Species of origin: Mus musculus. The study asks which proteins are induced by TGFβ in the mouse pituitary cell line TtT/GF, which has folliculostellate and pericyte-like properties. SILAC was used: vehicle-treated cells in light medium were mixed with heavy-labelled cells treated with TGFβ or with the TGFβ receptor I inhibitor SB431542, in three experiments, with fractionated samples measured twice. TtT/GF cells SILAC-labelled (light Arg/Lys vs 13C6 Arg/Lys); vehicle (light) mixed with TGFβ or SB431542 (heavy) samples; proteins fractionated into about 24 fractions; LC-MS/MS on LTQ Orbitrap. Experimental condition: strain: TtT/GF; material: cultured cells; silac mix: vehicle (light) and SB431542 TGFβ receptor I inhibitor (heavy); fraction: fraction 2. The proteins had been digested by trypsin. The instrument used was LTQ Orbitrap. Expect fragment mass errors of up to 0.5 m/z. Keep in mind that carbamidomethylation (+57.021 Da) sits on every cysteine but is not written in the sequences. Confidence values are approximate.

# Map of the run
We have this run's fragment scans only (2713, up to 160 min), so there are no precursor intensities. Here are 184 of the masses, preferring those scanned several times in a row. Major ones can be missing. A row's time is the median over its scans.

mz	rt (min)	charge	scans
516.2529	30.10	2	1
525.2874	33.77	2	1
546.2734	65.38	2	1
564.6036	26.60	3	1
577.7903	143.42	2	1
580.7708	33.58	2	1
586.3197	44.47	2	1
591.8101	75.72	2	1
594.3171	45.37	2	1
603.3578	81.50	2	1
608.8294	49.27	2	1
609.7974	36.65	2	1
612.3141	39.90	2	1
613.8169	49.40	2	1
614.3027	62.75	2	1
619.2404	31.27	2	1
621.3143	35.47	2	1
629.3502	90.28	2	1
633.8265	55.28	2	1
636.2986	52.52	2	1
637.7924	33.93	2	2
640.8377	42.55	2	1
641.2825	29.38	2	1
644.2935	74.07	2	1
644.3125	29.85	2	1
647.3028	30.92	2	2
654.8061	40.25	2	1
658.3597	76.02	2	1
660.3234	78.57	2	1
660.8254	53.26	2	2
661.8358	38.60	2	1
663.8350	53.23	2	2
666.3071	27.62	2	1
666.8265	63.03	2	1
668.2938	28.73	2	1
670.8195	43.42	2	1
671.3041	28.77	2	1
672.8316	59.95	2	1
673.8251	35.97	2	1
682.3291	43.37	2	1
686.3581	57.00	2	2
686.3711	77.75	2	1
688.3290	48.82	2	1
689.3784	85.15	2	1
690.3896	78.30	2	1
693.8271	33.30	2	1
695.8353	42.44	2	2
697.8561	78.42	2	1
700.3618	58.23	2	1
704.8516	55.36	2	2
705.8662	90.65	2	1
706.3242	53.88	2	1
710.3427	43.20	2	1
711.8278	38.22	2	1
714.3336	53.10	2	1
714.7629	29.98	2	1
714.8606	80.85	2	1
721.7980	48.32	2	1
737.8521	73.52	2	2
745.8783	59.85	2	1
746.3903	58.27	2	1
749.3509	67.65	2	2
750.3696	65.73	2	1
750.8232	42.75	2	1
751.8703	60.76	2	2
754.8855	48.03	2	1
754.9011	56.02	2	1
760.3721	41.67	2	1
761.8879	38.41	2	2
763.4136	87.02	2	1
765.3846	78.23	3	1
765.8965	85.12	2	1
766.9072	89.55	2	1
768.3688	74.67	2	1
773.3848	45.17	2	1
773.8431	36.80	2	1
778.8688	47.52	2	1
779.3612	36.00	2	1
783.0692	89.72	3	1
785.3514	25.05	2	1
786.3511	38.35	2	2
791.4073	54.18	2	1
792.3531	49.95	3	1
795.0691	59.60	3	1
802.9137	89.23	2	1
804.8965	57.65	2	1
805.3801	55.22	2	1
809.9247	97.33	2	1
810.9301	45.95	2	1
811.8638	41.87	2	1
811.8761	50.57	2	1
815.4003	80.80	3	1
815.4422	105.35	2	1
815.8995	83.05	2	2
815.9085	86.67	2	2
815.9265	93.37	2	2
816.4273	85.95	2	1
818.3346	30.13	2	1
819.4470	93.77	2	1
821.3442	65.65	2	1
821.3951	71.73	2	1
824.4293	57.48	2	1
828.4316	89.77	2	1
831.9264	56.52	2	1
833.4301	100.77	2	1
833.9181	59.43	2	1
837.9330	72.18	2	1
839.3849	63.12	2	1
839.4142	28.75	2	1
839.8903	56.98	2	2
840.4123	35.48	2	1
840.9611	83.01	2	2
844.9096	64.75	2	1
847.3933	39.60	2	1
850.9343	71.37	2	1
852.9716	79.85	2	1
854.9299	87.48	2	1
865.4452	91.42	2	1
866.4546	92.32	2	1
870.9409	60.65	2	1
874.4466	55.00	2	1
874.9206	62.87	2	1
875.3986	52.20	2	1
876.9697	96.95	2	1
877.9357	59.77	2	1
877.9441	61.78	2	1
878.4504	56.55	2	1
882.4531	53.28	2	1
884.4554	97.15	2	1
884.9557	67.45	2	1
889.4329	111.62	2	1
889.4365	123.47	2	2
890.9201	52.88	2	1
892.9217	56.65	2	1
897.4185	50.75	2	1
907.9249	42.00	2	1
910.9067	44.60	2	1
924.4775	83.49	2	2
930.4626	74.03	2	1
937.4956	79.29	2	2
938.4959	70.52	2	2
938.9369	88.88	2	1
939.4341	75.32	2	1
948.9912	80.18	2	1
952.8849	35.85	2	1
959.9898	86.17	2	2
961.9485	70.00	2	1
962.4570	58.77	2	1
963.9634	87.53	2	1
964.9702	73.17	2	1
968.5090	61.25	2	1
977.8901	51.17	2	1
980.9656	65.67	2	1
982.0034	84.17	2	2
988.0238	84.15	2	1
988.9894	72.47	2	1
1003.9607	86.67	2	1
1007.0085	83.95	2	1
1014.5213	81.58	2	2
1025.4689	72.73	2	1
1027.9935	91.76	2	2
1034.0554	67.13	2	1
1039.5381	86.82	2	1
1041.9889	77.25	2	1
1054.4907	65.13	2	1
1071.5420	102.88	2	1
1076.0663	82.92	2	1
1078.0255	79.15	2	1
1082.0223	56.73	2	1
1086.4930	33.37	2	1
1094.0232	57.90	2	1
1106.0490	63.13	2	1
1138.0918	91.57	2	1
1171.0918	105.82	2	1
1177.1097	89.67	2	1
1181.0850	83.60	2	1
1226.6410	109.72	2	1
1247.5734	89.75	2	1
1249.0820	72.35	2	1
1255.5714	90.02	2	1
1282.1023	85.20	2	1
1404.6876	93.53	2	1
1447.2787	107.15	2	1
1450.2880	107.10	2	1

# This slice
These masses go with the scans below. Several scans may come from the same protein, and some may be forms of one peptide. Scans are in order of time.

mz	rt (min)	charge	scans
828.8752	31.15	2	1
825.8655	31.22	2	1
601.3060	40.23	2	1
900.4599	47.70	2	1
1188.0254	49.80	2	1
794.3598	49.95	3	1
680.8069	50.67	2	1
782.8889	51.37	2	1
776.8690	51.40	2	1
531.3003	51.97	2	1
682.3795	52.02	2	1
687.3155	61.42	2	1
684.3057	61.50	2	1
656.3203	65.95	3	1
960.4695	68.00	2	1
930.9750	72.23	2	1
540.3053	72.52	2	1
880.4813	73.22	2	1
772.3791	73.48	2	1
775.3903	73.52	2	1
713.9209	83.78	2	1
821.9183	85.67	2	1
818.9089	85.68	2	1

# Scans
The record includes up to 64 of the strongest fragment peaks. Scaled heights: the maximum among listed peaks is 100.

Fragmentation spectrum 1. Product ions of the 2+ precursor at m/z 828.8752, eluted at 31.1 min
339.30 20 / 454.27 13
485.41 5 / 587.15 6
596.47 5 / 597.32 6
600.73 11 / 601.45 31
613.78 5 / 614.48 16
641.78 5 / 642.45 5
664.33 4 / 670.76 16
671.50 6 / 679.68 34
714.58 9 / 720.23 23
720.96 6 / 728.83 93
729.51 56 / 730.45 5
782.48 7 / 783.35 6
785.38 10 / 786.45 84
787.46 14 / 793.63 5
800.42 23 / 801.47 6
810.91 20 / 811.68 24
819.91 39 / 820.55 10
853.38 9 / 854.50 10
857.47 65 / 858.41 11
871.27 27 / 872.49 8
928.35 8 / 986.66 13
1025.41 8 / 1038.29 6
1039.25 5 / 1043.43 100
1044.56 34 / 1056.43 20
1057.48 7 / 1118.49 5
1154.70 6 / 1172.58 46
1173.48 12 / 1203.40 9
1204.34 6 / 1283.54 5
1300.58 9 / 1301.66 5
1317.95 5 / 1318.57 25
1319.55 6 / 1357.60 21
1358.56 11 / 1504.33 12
Ion assignments: {"y10": 1043.43, "y14 2+": 728.83, "y7": 786.45, "y8": 857.47, "y6": 729.51, "y11": 1172.58, "p-H2O 2+": 819.91, "y13 2+": 679.68, "y10 13C": 1044.56, "y5": 601.45, "b9": 871.27, "b13": 1318.57, "b8": 800.42, "y13": 1357.60, "b11": 1056.43, "y3 or b4-H2O": 339.30, "b6": 614.48, "y7 13C": 787.46, "y9": 986.66, "y4": 454.27, "y11 13C": 1173.48, "y8 13C": 858.41, "b9-NH3": 854.50, "b12": 1203.40, "y12 or b13-H2O": 1300.58, "b9-H2O": 853.38, "b10": 928.35, "y10-H2O": 1025.41, "b8-H2O": 782.48, "b11 13C": 1057.48, "b7": 671.50, "y11-H2O": 1154.70, "b6-NH3": 597.32, "b8 13C": 801.47, "b12 13C": 1204.34, "b13 13C": 1319.55, "y11 2+": 587.15, "y15 2+": 793.63, "b6-H2O": 596.47, "b5": 485.41, "y12-NH3": 1283.54, "y6 13C": 730.45}
Suggested sequence: AEVGQEGEAGQFDGEK[Label:13C(6)] 99%

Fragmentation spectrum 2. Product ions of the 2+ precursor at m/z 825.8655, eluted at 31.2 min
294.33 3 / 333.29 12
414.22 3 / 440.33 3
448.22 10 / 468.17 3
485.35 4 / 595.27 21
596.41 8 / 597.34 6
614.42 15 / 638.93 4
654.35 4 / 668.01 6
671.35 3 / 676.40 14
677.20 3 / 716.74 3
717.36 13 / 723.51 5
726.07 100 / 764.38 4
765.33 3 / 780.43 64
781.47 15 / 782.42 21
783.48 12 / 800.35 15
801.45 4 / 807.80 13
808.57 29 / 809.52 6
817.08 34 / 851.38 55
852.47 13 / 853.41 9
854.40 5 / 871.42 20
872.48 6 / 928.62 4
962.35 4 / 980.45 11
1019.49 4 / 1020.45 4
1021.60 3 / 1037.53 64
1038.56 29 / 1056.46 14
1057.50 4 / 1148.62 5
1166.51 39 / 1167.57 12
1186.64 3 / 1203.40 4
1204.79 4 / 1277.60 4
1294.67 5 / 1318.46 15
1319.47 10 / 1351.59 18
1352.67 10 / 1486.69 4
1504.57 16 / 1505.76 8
Relative to scan 1, the neutral mass is about 6.02 Da lighter. The peaks in common include scan 1's b5, b6, b7, b8, b9, b11, b12 and b13. Moved by the same mass: scan 1's y4 to 448.22, y5 to 595.27, y6 to 723.51, y7 to 780.43, y8 to 851.38.
Ion assignments: {"y14 2+": 726.07, "y7": 780.43, "y10": 1037.53, "y8": 851.38, "y11": 1166.51, "p-H2O 2+": 817.08, "y10 13C": 1038.56, "b8-H2O": 782.42, "y5": 595.27, "b9": 871.42, "y13": 1351.59, "b15": 1504.57, "y7 13C": 781.47, "b6": 614.42, "b8": 800.35, "b13": 1318.46, "y13 2+": 676.40, "b11": 1056.46, "y8 13C": 852.47, "y3": 333.29, "y11 13C": 1167.57, "b8-H2O 13C": 783.48, "y9": 980.45, "b13 13C": 1319.47, "y4": 448.22, "y13 13C": 1352.67, "b15 13C": 1505.76, "b9 13C": 872.48, "y11-H2O": 1148.62, "y6": 723.51, "y12": 1294.67, "b8 13C": 801.45, "y10-H2O": 1019.49, "b5": 485.35, "y12-NH3": 1277.60, "b12": 1203.40, "y9-H2O": 962.35, "b11 13C": 1057.50, "b7-NH3": 654.35, "b15-H2O": 1486.69, "b5-NH3": 468.17, "b12-NH3": 1186.64, "b7": 671.35}
Suggested sequence: AEVGQEGEAGQFDGEK 99%

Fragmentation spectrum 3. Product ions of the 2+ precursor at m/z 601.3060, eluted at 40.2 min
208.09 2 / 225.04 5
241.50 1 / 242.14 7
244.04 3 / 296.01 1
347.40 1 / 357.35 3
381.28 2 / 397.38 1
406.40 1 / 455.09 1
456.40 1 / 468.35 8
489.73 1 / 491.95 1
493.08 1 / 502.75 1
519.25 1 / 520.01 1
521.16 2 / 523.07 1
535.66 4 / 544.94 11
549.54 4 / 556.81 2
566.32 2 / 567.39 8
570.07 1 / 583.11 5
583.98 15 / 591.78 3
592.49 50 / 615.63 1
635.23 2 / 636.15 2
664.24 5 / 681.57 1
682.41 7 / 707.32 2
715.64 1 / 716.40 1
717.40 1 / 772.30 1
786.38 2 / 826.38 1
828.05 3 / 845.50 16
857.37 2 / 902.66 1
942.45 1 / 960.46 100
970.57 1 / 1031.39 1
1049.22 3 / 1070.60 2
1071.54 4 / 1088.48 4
Ion assignments: {"y8": 960.46, "p-H2O 2+": 592.49, "y7": 845.50, "y9 2+": 544.94, "y5": 567.39, "y4": 468.35, "b2": 242.14, "y6": 682.41, "b2-NH3": 225.04, "y6-H2O": 664.24, "y9-NH3": 1071.54, "y9": 1088.48, "y5-H2O": 549.54, "b3": 357.35, "b5": 635.23}
Suggested sequence: IQDYDVSLDK[Label:13C(6)] 99%

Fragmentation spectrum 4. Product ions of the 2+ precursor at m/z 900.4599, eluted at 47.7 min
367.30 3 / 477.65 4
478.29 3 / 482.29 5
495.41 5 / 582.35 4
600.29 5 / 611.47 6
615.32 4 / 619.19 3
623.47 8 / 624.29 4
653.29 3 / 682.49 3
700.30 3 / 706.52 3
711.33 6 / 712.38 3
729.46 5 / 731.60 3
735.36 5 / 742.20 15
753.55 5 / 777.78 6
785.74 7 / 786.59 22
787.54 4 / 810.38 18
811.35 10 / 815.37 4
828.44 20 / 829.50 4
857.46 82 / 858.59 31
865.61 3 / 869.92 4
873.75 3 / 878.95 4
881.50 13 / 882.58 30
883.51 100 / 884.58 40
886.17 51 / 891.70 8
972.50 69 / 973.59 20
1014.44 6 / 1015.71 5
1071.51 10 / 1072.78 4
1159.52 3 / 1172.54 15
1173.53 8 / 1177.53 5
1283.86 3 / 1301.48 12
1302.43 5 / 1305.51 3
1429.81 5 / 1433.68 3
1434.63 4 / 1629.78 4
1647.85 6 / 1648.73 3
Ion assignments: {"y7-H2O": 883.51, "y8": 972.50, "y7-H2O 13C": 884.58, "b9-NH3": 882.58, "y6 or y14 2+": 786.59, "b8": 828.44, "y8 13C": 973.59, "b8-H2O": 810.38, "y13-H2O 2+": 742.20, "y10": 1172.54, "b9-H2O": 881.50, "y11": 1301.48, "y9": 1071.51, "y5": 623.47, "p-H2O 2+": 891.70, "y10 13C": 1173.53, "b15": 1647.85, "b7-H2O": 711.33, "b10": 1014.44, "y11 13C": 1302.43, "b7": 729.46, "y4": 495.41, "a6": 600.29, "y12": 1429.81, "b11": 1177.53, "b5-NH3": 482.29, "b15-H2O": 1629.78, "y5 13C": 624.29, "b8 13C": 829.50, "b12": 1305.51, "b13": 1433.68, "b15 13C": 1648.73, "y3": 367.30, "b11-H2O": 1159.52}
Suggested sequence: VEAAQETVADYQQTIK[Label:13C(6)] 99%

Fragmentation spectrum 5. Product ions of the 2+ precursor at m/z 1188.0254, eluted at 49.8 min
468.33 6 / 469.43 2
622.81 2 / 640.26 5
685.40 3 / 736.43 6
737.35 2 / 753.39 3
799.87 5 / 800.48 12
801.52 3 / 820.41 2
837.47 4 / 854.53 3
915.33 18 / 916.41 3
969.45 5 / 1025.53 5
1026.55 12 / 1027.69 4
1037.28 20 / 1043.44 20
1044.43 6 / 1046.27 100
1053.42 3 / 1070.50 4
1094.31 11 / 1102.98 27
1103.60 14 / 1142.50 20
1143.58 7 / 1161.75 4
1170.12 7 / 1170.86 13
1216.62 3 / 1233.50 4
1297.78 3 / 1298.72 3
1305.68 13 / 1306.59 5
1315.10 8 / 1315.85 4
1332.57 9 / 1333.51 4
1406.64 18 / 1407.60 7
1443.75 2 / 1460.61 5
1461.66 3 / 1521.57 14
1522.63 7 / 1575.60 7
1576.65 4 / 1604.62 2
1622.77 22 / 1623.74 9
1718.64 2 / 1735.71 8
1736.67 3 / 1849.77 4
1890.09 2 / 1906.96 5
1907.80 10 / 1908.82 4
Ion assignments: {"y19 2+": 1046.27, "y20 2+": 1102.98, "y14": 1622.77, "y9": 1043.44, "y10": 1142.50, "y8": 915.33, "y12": 1406.64, "y13": 1521.57, "y11": 1305.68, "y7": 800.48, "b18": 1907.80, "y14 13C": 1623.74, "b13": 1332.57, "y15 or b16": 1735.71, "y10 13C": 1143.58, "b15": 1575.60, "y13 13C": 1522.63, "y12 13C": 1407.60, "b8-NH3": 736.43, "y4": 468.33, "y9 13C": 1044.43, "b14": 1460.61, "y11 13C": 1306.59, "b10": 969.45, "b18 13C": 1908.82, "b13 13C": 1333.51, "b11": 1070.50, "y16": 1849.77, "b12": 1233.50, "b9-NH3": 837.47, "b15 13C": 1576.65, "b11-NH3": 1053.42, "b12-NH3": 1216.62, "b8": 753.39, "y7 13C": 801.52, "b9": 854.53, "b14 13C": 1461.66, "y8 13C": 916.41, "y4 13C": 469.43, "b14-NH3": 1443.75, "y14-H2O": 1604.62, "b8-NH3 13C": 737.35}
Suggested sequence: VANPSGNLTDTYVQDCGDGTYK 99%

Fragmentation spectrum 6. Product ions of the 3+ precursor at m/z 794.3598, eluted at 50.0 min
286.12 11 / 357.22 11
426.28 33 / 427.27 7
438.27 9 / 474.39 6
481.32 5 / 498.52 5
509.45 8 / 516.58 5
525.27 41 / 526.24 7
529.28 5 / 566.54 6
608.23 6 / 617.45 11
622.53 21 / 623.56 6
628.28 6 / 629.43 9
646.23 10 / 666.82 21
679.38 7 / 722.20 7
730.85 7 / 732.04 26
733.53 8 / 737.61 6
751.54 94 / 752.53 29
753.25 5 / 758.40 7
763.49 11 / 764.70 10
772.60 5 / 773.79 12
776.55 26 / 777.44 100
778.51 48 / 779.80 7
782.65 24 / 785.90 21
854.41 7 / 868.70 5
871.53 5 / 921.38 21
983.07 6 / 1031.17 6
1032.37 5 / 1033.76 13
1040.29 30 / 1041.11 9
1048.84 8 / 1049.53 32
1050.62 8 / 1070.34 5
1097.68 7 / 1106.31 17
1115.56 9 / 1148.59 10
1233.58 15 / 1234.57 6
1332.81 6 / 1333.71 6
Compared with scan 5, this peptide measures about 6.02 Da heavier. Recurring here: that scan's b8, b9, b12 and b13. Moved by the same mass, divided by the ion's charge: scan 5's y4 to 474.39, y8 to 921.38, y9 to 1049.53, y10 to 1148.59, y19 2+ to 1048.84.
Ion assignments: {"y9 2+": 525.27, "y9": 1049.53, "b13 2+": 666.82, "y8": 921.38, "y20 2+ or b21-H2O 2+": 1106.31, "b12": 1233.58, "b20 2+": 1033.76, "b12 2+": 617.45, "y10": 1148.59, "y6": 646.23, "y6-NH3": 629.43, "y19 2+": 1048.84, "y9 13C": 1050.62, "b14 2+": 730.85, "b9": 854.41, "b12 13C": 1234.57, "b19 2+": 983.07, "b13": 1332.81, "b13 13C": 1333.71, "y6-H2O": 628.28, "y4": 474.39, "y15 2+": 871.53, "b8": 753.25, "b16 2+": 868.70}
Suggested sequence: VANPSGNLTDTYVQDCGDGTYK[Label:13C(6)] 99%

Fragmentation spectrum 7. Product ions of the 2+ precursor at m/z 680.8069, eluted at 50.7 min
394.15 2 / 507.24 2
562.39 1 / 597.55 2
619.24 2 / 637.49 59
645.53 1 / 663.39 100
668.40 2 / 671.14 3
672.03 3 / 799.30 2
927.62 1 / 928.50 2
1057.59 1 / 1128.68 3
Ion assignments: {"y10": 1128.68, "y6": 668.40}
Suggested sequence: MTAEEMASDELK[Label:13C(6)] 90%

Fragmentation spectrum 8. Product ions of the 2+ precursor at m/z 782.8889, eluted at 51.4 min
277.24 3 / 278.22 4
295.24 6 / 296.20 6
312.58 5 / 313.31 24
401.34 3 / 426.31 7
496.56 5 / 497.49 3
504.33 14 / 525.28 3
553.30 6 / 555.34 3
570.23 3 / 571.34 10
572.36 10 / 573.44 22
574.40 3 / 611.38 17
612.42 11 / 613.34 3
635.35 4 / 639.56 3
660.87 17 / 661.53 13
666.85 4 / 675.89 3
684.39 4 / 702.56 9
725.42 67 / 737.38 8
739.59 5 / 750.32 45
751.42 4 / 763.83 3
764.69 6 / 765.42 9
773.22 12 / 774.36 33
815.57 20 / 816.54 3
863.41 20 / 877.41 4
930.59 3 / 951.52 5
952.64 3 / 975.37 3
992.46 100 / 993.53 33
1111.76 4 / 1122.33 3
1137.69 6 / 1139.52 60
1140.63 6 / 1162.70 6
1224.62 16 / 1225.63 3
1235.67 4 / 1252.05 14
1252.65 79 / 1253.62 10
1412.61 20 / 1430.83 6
Ion assignments: {"b8": 992.46, "b10": 1252.65, "y11 2+": 725.42, "b9": 1139.52, "b6": 750.32, "p-H2O 2+": 774.36, "b8 13C": 993.53, "y2": 313.31, "y4": 573.44, "y6": 815.57, "b11": 1412.61, "b7": 863.41, "y9 2+": 611.38, "a10": 1224.62, "b10 13C": 1253.62, "y5": 702.56, "y3": 426.31, "y2-H2O": 295.24, "b9 13C": 1140.63, "b5": 635.35, "b6 13C": 751.42, "y5-H2O": 684.39, "b10-NH3": 1235.67, "y7": 930.59, "y4-H2O": 555.34, "y10 2+": 675.89, "y4 13C": 574.40, "y6 13C": 816.54, "b8-NH3": 975.37}
Suggested sequence: DVER[Label:13C(6)]EDIEFICK[Label:13C(6)] 99%

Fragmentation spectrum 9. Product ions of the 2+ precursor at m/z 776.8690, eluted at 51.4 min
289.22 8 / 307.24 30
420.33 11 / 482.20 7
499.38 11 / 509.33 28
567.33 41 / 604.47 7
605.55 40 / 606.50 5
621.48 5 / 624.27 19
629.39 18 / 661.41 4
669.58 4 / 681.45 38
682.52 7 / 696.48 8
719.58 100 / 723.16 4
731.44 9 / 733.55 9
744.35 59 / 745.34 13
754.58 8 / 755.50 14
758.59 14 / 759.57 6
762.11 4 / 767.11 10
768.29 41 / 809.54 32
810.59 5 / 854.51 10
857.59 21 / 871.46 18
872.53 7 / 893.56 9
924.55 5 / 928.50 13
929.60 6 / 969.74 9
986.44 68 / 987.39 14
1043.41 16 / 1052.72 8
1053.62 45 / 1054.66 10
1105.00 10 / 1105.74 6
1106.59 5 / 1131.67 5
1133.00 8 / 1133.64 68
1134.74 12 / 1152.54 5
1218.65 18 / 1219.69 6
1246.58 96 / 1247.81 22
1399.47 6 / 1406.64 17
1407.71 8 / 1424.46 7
Ion assignments: {"y11 2+": 719.58, "b10": 1246.58, "b9": 1133.64, "b8": 986.44, "b6": 744.35, "y8": 1053.62, "y4": 567.33, "p-H2O 2+": 768.29, "y9 2+": 605.55, "y6": 809.54, "y2": 307.24, "b7": 857.59, "b5": 629.39, "a10": 1218.65, "b11": 1406.64, "b8 13C": 987.39, "b6 13C": 745.34, "b9 13C": 1134.74, "y3": 420.33, "y8 13C": 1054.66, "b11 13C": 1407.71, "y5": 696.48, "y2-H2O": 289.22, "b4-H2O": 482.20, "y6 13C": 810.59, "y7": 924.55}
Suggested sequence: DVEREDIEFICK 99%

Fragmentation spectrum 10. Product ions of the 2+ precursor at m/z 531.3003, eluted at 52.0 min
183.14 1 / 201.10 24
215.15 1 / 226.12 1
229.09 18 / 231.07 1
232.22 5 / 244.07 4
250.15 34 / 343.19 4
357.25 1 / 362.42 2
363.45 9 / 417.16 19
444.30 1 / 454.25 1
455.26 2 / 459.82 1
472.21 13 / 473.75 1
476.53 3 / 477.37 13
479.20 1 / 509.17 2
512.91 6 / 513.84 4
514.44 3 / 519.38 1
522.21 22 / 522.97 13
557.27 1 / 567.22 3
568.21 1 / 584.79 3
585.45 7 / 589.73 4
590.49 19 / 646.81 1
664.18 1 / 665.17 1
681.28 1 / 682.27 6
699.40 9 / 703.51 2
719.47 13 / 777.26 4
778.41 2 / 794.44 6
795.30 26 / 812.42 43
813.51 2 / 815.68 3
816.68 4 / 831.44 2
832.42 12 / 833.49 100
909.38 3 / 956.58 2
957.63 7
Ion assignments: {"y7": 833.49, "b7": 812.42, "y2": 250.15, "a2": 201.10, "p-H2O 2+": 522.21, "y5": 590.49, "y7 2+": 417.16, "b2": 229.09, "y6": 719.47, "y4": 477.37, "b4": 472.21, "b6": 699.40, "y3": 363.45, "b5": 585.45, "b6-NH3": 682.27, "b7-H2O": 794.44, "y2-H2O": 232.22, "b3": 343.19, "b8": 909.38, "b5-H2O": 567.22, "b7 13C": 813.51}
Suggested sequence: DINELNLPK[Label:13C(6)] 99%

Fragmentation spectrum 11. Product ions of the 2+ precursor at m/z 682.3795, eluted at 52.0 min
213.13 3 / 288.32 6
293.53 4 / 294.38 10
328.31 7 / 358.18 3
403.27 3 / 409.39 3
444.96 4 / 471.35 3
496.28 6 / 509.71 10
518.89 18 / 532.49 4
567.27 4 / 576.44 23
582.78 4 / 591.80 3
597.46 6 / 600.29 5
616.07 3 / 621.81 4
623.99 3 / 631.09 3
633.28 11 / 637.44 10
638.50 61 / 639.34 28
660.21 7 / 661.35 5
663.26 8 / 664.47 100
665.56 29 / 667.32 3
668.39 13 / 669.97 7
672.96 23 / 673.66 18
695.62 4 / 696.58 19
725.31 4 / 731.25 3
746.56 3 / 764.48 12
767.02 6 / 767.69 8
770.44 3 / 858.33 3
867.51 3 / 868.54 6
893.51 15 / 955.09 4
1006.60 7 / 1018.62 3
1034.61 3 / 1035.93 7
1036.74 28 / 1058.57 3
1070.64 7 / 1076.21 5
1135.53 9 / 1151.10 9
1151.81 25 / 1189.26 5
Ion assignments: {"y10": 1036.74, "y11": 1151.81, "y11 2+": 576.44, "y6": 696.58, "p-H2O 2+": 673.66, "y10 2+": 518.89, "b7": 668.39, "y12 2+": 633.28, "y2": 294.38, "y7": 767.69, "b11": 1070.64, "b3": 328.31, "b6": 597.46, "b5": 496.28, "y8": 868.54, "y3": 409.39, "y10-H2O": 1018.62}
Suggested sequence: VIDPATATSVDLR[Label:13C(6)] 99%

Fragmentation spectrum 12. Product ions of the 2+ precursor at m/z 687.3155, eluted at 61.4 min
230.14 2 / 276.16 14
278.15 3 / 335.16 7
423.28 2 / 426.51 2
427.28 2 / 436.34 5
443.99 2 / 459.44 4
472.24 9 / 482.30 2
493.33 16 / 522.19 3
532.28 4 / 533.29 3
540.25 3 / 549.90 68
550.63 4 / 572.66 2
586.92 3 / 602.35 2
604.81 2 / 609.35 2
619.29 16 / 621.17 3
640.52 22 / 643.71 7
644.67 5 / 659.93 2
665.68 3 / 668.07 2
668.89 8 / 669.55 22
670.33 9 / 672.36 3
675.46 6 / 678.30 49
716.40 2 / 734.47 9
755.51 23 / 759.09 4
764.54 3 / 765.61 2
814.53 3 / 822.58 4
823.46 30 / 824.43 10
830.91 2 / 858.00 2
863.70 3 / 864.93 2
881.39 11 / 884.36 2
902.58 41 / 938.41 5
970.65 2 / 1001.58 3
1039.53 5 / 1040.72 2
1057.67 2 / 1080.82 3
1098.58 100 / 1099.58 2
Ion assignments: {"y10": 1098.58, "y10 2+": 549.90, "p-H2O 2+": 678.30, "y8": 902.58, "y7": 755.51, "y6": 640.52, "y5": 493.33, "b5": 619.29, "b2": 276.16, "b7": 881.39, "b4": 472.24, "b6": 734.47, "y3": 335.16, "b8": 938.41, "y4": 436.34, "b9": 1039.53, "y2": 278.15, "y9": 1001.58, "y10 13C": 1099.58, "b6-H2O": 716.40, "b9 13C": 1040.72}
Suggested sequence: CDPVFDFGTGPR[Label:13C(6)] 99%

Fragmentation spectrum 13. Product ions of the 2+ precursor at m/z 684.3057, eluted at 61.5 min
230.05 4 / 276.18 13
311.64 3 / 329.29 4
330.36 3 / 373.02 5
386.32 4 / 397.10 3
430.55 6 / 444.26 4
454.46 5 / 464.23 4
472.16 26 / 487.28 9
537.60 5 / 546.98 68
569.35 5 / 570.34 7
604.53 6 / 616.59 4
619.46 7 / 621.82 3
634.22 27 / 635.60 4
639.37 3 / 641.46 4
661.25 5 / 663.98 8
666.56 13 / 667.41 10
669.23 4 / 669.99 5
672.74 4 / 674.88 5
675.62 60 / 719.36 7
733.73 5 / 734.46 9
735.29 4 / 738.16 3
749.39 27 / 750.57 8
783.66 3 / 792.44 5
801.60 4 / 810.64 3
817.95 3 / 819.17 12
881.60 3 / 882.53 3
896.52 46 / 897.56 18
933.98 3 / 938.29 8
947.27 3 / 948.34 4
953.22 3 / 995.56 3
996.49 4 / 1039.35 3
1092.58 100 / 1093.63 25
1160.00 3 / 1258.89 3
Compared with scan 12, the neutral mass is about 6.02 Da lighter. Shared peaks include scan 12's b2, b4, b5, b6, b8 and b9. Moved by the same mass: that scan's y3 to 329.29, y5 to 487.28, y6 to 634.22, y7 to 749.39, y8 to 896.52.
Ion assignments: {"y10": 1092.58, "y10 2+": 546.98, "p-H2O 2+": 675.62, "y8": 896.52, "y7": 749.39, "y6": 634.22, "b4": 472.16, "y10 13C": 1093.63, "y8 13C": 897.56, "b2": 276.18, "b6": 734.46, "y5": 487.28, "b8": 938.29, "y7 13C": 750.57, "b5": 619.46, "b3": 373.02, "a4": 444.26, "y3": 329.29, "b6 13C": 735.29, "b9": 1039.35, "y9": 995.56}
Suggested sequence: CDPVFDFGTGPR 99%

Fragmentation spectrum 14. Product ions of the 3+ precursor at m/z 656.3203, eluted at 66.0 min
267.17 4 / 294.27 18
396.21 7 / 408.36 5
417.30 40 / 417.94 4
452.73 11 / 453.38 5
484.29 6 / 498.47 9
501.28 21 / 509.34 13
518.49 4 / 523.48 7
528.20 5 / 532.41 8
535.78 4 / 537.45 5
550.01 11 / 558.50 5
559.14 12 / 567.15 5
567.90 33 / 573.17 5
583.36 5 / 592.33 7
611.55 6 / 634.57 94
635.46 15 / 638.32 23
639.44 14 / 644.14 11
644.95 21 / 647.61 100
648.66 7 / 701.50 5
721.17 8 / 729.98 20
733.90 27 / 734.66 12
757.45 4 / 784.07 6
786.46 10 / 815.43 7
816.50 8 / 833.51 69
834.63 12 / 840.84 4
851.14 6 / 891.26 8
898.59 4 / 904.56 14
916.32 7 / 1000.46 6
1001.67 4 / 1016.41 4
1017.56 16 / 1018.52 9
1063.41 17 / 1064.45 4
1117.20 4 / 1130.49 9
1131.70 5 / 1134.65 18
Ion assignments: {"y12 2+": 647.61, "y7": 833.51, "y7 2+": 417.30, "b12 2+": 567.90, "y14 2+": 733.90, "b5": 501.28, "b15 2+": 729.98, "b12": 1134.65, "b11": 1063.41, "y8": 904.56, "y4": 509.34, "y7 13C": 834.63, "y8 2+": 452.73, "b16 2+": 786.46, "b11 2+": 532.41, "y7-NH3": 816.50, "b10": 916.32, "y7-H2O": 815.43, "y3": 396.21, "b5-NH3": 484.29, "y11 2+": 583.36, "b11 13C": 1064.45, "y2": 267.17}
Suggested sequence: DATNVGDEGGFAPNILENK[Label:13C(6)] 99%

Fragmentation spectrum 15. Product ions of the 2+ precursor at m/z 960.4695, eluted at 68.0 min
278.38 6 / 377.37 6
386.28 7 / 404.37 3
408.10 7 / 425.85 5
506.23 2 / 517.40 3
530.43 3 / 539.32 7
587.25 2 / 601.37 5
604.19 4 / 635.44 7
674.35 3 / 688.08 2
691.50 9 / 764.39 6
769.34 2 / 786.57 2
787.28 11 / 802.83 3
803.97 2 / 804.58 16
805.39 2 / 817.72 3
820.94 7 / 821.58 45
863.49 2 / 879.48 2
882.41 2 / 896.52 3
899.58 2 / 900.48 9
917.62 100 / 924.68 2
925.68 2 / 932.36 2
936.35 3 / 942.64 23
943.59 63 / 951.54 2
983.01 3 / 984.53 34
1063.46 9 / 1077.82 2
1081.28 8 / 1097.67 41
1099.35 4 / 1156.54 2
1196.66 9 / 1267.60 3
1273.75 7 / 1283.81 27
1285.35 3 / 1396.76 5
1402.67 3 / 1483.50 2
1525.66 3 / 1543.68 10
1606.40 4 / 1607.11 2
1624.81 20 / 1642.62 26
Ion assignments: {"y7": 821.58, "y9": 1097.67, "y8": 984.53, "y11": 1283.81, "b15": 1642.62, "b15-H2O": 1624.81, "y7-NH3": 804.58, "b14": 1543.68, "y10": 1196.66, "y5": 635.44, "y3": 377.37, "y6": 764.39, "y2": 278.38, "b14-H2O": 1525.66, "b9": 936.35, "b12-H2O": 1267.60, "b11": 1156.54, "p-H2O 2+": 951.54}
Suggested sequence: EGSYSISVLYGEEEVPR[Label:13C(6)] 99%

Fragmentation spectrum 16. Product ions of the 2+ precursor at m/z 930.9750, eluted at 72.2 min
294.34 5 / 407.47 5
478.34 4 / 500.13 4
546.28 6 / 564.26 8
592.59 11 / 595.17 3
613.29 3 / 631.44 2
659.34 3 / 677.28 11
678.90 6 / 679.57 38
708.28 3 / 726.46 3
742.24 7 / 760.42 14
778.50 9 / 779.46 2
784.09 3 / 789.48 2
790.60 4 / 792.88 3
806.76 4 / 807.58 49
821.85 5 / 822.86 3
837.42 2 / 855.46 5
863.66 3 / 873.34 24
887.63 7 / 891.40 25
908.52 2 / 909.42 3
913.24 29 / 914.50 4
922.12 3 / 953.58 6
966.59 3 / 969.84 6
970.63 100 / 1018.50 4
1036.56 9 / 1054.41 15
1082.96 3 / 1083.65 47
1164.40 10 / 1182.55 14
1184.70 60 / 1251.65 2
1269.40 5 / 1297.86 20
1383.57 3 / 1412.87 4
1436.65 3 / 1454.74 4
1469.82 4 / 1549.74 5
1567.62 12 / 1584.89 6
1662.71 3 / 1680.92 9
Ion assignments: {"y8": 970.63, "y10": 1184.70, "y7": 807.58, "y9": 1083.65, "y6": 679.57, "b8": 891.40, "b8-H2O": 873.34, "y11": 1297.86, "b9": 1054.41, "b7-H2O": 760.42, "b10": 1182.55, "b14": 1567.62, "b6": 677.28, "y5": 592.59, "b15": 1680.92, "b7": 778.50, "b9-H2O": 1036.56, "b5": 564.26, "b5-H2O": 546.28, "y14": 1584.89, "y8-NH3": 953.58, "y2": 294.34, "b14-H2O": 1549.74, "y3": 407.47, "b13": 1454.74, "y13": 1469.82, "y4": 478.34, "y7-NH3": 790.60, "y12": 1412.87, "b13-H2O": 1436.65, "p-H2O 2+": 922.12, "b12": 1383.57, "b6-H2O": 659.34, "b11-H2O": 1251.65, "y7-H2O": 789.48, "b7 13C": 779.46}
Suggested sequence: FEDGDLTLYQSNAILR[Label:13C(6)] 99%

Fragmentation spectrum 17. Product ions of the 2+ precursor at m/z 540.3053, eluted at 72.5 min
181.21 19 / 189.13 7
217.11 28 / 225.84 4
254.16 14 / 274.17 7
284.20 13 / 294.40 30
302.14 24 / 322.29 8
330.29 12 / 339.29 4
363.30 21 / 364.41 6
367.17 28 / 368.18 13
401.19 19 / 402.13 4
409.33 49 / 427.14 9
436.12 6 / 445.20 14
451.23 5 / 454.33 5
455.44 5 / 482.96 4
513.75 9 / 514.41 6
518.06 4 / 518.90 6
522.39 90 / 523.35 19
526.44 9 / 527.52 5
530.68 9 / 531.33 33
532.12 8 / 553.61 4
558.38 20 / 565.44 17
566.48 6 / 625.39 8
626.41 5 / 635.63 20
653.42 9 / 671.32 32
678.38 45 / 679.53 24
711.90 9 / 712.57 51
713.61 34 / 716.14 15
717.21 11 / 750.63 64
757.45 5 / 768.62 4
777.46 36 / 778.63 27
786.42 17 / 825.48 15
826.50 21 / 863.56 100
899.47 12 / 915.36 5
Ion assignments: {"y7": 863.56, "y4": 522.39, "y6": 750.63, "y3": 409.33, "p-H2O 2+": 531.33, "b6": 671.32, "y2": 294.40, "b2": 217.11, "a3": 302.14, "y5": 635.63, "b5": 558.38, "y1": 181.21, "y4 13C": 523.35, "b7": 786.42, "b4": 445.20, "b3": 330.29, "b8": 899.47, "b6-H2O": 653.42, "a2": 189.13}
Suggested sequence: SEIDLLDIR[Label:13C(6)] 75%; or SELDLLDIR[Label:13C(6)] 25%

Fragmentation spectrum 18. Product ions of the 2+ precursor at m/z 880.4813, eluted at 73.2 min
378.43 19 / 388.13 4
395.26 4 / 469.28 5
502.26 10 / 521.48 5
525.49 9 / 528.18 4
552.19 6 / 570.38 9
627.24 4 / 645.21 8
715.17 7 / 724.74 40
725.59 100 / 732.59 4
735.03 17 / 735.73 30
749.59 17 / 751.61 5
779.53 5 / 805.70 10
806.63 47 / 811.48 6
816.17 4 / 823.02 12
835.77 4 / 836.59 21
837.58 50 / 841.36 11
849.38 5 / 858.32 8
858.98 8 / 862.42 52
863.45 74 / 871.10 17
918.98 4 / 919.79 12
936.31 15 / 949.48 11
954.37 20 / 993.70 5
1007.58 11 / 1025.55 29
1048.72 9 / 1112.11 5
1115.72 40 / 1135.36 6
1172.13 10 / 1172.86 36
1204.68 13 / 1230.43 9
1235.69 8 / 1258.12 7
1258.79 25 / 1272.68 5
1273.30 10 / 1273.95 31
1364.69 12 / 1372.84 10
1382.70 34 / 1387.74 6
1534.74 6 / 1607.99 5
Ion assignments: {"y7": 806.63, "y10": 1115.72, "y11": 1172.86, "b13": 1382.70, "y12": 1273.95, "y6": 735.73, "b10": 1025.55, "b9": 954.37, "y3": 378.43, "b13-H2O": 1364.69, "y8": 919.79, "b8": 841.36, "b10-H2O": 1007.58, "y13": 1372.84, "y4": 525.49, "b5-H2O": 570.38, "b12": 1235.69, "b6": 645.21, "b4-H2O": 469.28, "b15": 1607.99, "y14 2+": 751.61, "b6-H2O": 627.24, "y15 2+": 816.17, "b3": 388.13}
Suggested sequence: EEEVTGPVIAPLFPQK[Label:13C(6)] 99%

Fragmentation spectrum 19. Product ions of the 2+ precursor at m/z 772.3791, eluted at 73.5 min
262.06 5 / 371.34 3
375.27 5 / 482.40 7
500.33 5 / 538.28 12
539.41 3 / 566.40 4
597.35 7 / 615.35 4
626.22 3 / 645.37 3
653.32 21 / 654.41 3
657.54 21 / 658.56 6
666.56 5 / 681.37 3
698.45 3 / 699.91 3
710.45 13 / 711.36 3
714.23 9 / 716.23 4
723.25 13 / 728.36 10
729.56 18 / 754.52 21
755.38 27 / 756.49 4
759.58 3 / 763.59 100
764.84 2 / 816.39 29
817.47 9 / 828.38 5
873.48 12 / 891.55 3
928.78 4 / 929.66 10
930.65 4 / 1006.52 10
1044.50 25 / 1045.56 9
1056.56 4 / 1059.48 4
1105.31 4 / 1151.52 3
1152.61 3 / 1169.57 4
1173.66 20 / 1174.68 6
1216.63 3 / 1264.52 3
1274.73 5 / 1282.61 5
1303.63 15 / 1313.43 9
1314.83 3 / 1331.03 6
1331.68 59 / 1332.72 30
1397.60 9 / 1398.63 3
Ion assignments: {"p-H2O 2+": 763.59, "y11": 1331.68, "y11 13C": 1332.72, "y6": 816.39, "y8": 1044.50, "y11-H2O 2+": 657.54, "y5": 653.32, "y9": 1173.66, "y12 2+": 723.25, "b7-H2O": 710.45, "b8-H2O": 873.48, "y4": 538.28, "y7": 929.66, "b9": 1006.52, "b7": 728.36, "y8 13C": 1045.56, "y6 13C": 817.47, "b12": 1397.60, "b5-H2O": 482.40, "b6-H2O": 597.35, "y9 13C": 1174.68, "y10": 1274.73, "y2": 262.06, "b5": 500.33, "b11": 1282.61, "y3": 375.27, "b6": 615.35, "b10": 1169.57, "y7 13C": 930.65, "b4": 371.34, "b8": 891.55, "b7-H2O 13C": 711.36, "y4 13C": 539.41, "b12 13C": 1398.63, "b10-H2O": 1151.52, "y5 13C": 654.41}
Suggested sequence: VLGTEDLYDYIDK 99%

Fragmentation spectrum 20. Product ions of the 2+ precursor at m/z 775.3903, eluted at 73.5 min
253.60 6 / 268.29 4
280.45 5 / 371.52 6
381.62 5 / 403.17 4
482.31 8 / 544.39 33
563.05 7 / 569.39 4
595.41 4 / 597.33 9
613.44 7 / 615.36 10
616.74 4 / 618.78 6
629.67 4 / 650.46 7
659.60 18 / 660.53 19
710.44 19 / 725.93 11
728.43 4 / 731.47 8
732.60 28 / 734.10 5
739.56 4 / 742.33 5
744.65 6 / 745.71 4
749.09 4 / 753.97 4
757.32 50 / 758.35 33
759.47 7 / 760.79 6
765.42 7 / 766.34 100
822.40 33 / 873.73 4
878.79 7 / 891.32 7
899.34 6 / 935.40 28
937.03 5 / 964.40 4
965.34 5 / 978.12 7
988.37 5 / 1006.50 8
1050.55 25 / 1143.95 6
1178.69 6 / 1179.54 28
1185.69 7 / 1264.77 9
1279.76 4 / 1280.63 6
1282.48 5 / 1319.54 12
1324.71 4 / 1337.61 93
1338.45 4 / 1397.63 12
Against scan 19, this peptide measures about 6.02 Da heavier. The peaks in common include that scan's b6, b7, b8, b9 and b12. Shifted by that mass: scan 19's y2 to 268.29, y4 to 544.39, y6 to 822.40, y7 to 935.40, y8 to 1050.55.
Ion assignments: {"p-H2O 2+": 766.34, "y11": 1337.61, "y6": 822.40, "y4": 544.39, "y7": 935.40, "y9": 1179.54, "y8": 1050.55, "b7-H2O": 710.44, "y11-H2O 2+": 660.53, "y11-H2O": 1319.54, "b12": 1397.63, "y12 2+": 725.93, "b6": 615.36, "b11-H2O": 1264.77, "b6-H2O": 597.33, "b9": 1006.50, "b5-H2O": 482.31, "b8": 891.32, "y10": 1280.63, "y2": 268.29, "b7": 728.43, "y11 13C": 1338.45}
Suggested sequence: VLGTEDLYDYIDK[Label:13C(6)] 99%

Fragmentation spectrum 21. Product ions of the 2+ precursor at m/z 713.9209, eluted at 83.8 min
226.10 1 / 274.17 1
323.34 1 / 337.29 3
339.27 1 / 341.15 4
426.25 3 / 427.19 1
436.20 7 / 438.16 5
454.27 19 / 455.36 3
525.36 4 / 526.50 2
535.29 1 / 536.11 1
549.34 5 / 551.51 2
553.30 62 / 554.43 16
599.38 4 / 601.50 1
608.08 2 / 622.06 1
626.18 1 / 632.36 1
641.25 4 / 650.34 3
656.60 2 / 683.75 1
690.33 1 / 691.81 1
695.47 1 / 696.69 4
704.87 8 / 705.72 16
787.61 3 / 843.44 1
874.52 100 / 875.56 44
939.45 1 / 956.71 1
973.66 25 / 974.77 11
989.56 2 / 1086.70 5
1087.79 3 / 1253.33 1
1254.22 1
Ion assignments: {"y8": 874.52, "b5": 553.30, "y8 13C": 875.56, "y9": 973.66, "b4": 454.27, "p-NH3 2+": 705.72, "b5 13C": 554.43, "y9 13C": 974.77, "p-H2O 2+": 704.87, "b4-H2O": 436.20, "y4": 438.16, "b3": 341.15, "a5": 525.36, "b6": 650.34, "b4 13C": 455.36, "a4": 426.25, "y5": 551.51, "y12 2+": 656.60, "b9": 989.56, "b6-H2O": 632.36}
Suggested sequence: DPQLVPILIDAAR[Label:13C(6)] 99%

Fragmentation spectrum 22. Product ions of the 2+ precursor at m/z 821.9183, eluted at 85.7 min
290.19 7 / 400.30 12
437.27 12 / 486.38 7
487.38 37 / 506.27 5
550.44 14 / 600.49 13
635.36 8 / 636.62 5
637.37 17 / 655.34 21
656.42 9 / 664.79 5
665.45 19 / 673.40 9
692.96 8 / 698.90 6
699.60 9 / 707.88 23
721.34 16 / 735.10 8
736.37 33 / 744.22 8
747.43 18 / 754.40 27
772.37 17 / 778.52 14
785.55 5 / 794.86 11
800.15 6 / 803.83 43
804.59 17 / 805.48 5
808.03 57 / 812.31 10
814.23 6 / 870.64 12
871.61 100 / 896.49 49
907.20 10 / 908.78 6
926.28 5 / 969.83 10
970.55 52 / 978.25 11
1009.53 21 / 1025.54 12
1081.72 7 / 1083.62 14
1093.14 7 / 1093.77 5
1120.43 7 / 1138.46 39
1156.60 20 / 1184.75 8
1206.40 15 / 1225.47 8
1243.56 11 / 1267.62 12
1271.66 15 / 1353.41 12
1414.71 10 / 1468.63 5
Ion assignments: {"y8": 871.61, "y9": 970.55, "y4": 487.38, "b7-H2O": 754.40, "b6-H2O": 655.34, "b11": 1156.60, "b7": 772.37, "y12": 1271.66, "y10": 1083.62, "y5": 600.49, "b10-H2O": 1025.54, "y3": 400.30, "b12": 1243.56, "y6": 699.60, "b6": 673.40, "b6-H2O 13C": 656.42, "y11": 1184.75, "b12-H2O": 1225.47, "y13 2+": 692.96, "y12 2+": 636.62}
Suggested sequence: EEISTLVGDVLSSCK[Label:13C(6)] 99%

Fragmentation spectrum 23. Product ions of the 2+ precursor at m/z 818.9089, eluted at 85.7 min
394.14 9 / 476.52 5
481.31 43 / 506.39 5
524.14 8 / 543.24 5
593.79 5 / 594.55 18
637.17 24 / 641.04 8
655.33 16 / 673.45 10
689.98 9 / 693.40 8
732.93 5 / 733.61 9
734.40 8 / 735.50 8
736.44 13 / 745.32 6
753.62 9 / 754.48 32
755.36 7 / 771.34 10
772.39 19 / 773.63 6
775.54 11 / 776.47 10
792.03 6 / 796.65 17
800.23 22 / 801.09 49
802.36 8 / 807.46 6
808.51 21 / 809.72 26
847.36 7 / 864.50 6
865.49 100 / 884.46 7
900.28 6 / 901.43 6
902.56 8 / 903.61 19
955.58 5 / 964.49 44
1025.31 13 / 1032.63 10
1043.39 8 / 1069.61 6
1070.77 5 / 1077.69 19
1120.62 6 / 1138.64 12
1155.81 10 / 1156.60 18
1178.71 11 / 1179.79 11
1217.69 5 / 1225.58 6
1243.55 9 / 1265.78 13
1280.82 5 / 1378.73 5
Against scan 22, this peptide measures about 6.02 Da lighter. The peaks in common include that scan's b6, b7 and b11. Shifted by that mass: scan 22's y3 to 394.14, y4 to 481.31, y6 to 693.40, y8 to 865.49, y9 to 964.49.
Ion assignments: {"y8": 865.49, "y9": 964.49, "y4": 481.31, "y14 2+ or b7-H2O": 754.48, "y7": 808.51, "b7": 772.39, "y10": 1077.69, "b11": 1156.60, "b6-H2O": 655.33, "y12": 1265.78, "b11-H2O": 1138.64, "y11": 1178.71, "b6": 673.45, "y3": 394.14, "y13 2+": 689.98, "y6": 693.40, "y13": 1378.73}
Suggested sequence: EEISTLVGDVLSSCK 99%

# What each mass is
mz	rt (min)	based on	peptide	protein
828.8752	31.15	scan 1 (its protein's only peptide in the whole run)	AEVGQEGEAGQFDGEK[Label:13C(6)]	Akap12 (rests on one peptide)
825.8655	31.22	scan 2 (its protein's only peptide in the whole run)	AEVGQEGEAGQFDGEK	Akap12 (rests on one peptide)
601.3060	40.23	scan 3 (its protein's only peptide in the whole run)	IQDYDVSLDK[Label:13C(6)]	Usp7 (rests on one peptide)
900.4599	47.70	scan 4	VEAAQETVADYQQTIK[Label:13C(6)]	Dctn1
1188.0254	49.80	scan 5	VANPSGNLTDTYVQDCGDGTYK	Flna
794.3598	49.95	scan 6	VANPSGNLTDTYVQDCGDGTYK[Label:13C(6)]	Flna
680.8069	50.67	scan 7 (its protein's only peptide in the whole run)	MTAEEMASDELK[Label:13C(6)]	Tcea1 (rests on one peptide)
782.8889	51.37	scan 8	DVER[Label:13C(6)]EDIEFICK[Label:13C(6)]	Cct4
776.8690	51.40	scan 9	DVEREDIEFICK	Cct4
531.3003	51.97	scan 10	DINELNLPK[Label:13C(6)]	Ube2m
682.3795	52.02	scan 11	VIDPATATSVDLR[Label:13C(6)]	Cct4
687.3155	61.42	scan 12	CDPVFDFGTGPR[Label:13C(6)]	Eif2a
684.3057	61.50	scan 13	CDPVFDFGTGPR	Eif2a
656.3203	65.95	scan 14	DATNVGDEGGFAPNILENK[Label:13C(6)]	Eno1
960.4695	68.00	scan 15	EGSYSISVLYGEEEVPR[Label:13C(6)]	Flna
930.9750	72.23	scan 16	FEDGDLTLYQSNAILR[Label:13C(6)]	Gstp1 (or a close relative)
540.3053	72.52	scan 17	SEIDLLDIR[Label:13C(6)] (I or L uncertain)	Anxa3 (or a close relative)
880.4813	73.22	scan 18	EEEVTGPVIAPLFPQK[Label:13C(6)]	Snrnp200
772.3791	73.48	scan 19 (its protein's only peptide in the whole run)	VLGTEDLYDYIDK	Csnk2a1 (rests on one peptide)
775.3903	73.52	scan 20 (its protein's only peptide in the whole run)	VLGTEDLYDYIDK[Label:13C(6)]	Csnk2a1 (rests on one peptide)
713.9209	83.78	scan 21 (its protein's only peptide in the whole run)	DPQLVPILIDAAR[Label:13C(6)]	Nsdhl (rests on one peptide)
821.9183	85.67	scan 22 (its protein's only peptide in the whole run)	EEISTLVGDVLSSCK[Label:13C(6)]	Thumpd3 (rests on one peptide)
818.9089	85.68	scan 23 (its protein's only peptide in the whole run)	EEISTLVGDVLSSCK	Thumpd3 (rests on one peptide)

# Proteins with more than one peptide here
- Scans 5, 6 and 15: 2 peptides of Filamin-A (Flna, Q8BTM8). These scans cover residues 1297-1318 and 1516-1532 of its 2647 residues.
- Scans 8, 9 and 11: 2 peptides of T-complex protein 1 subunit delta (Cct4, P80315). These scans cover residues 194-206 and 327-338 of its 539 residues.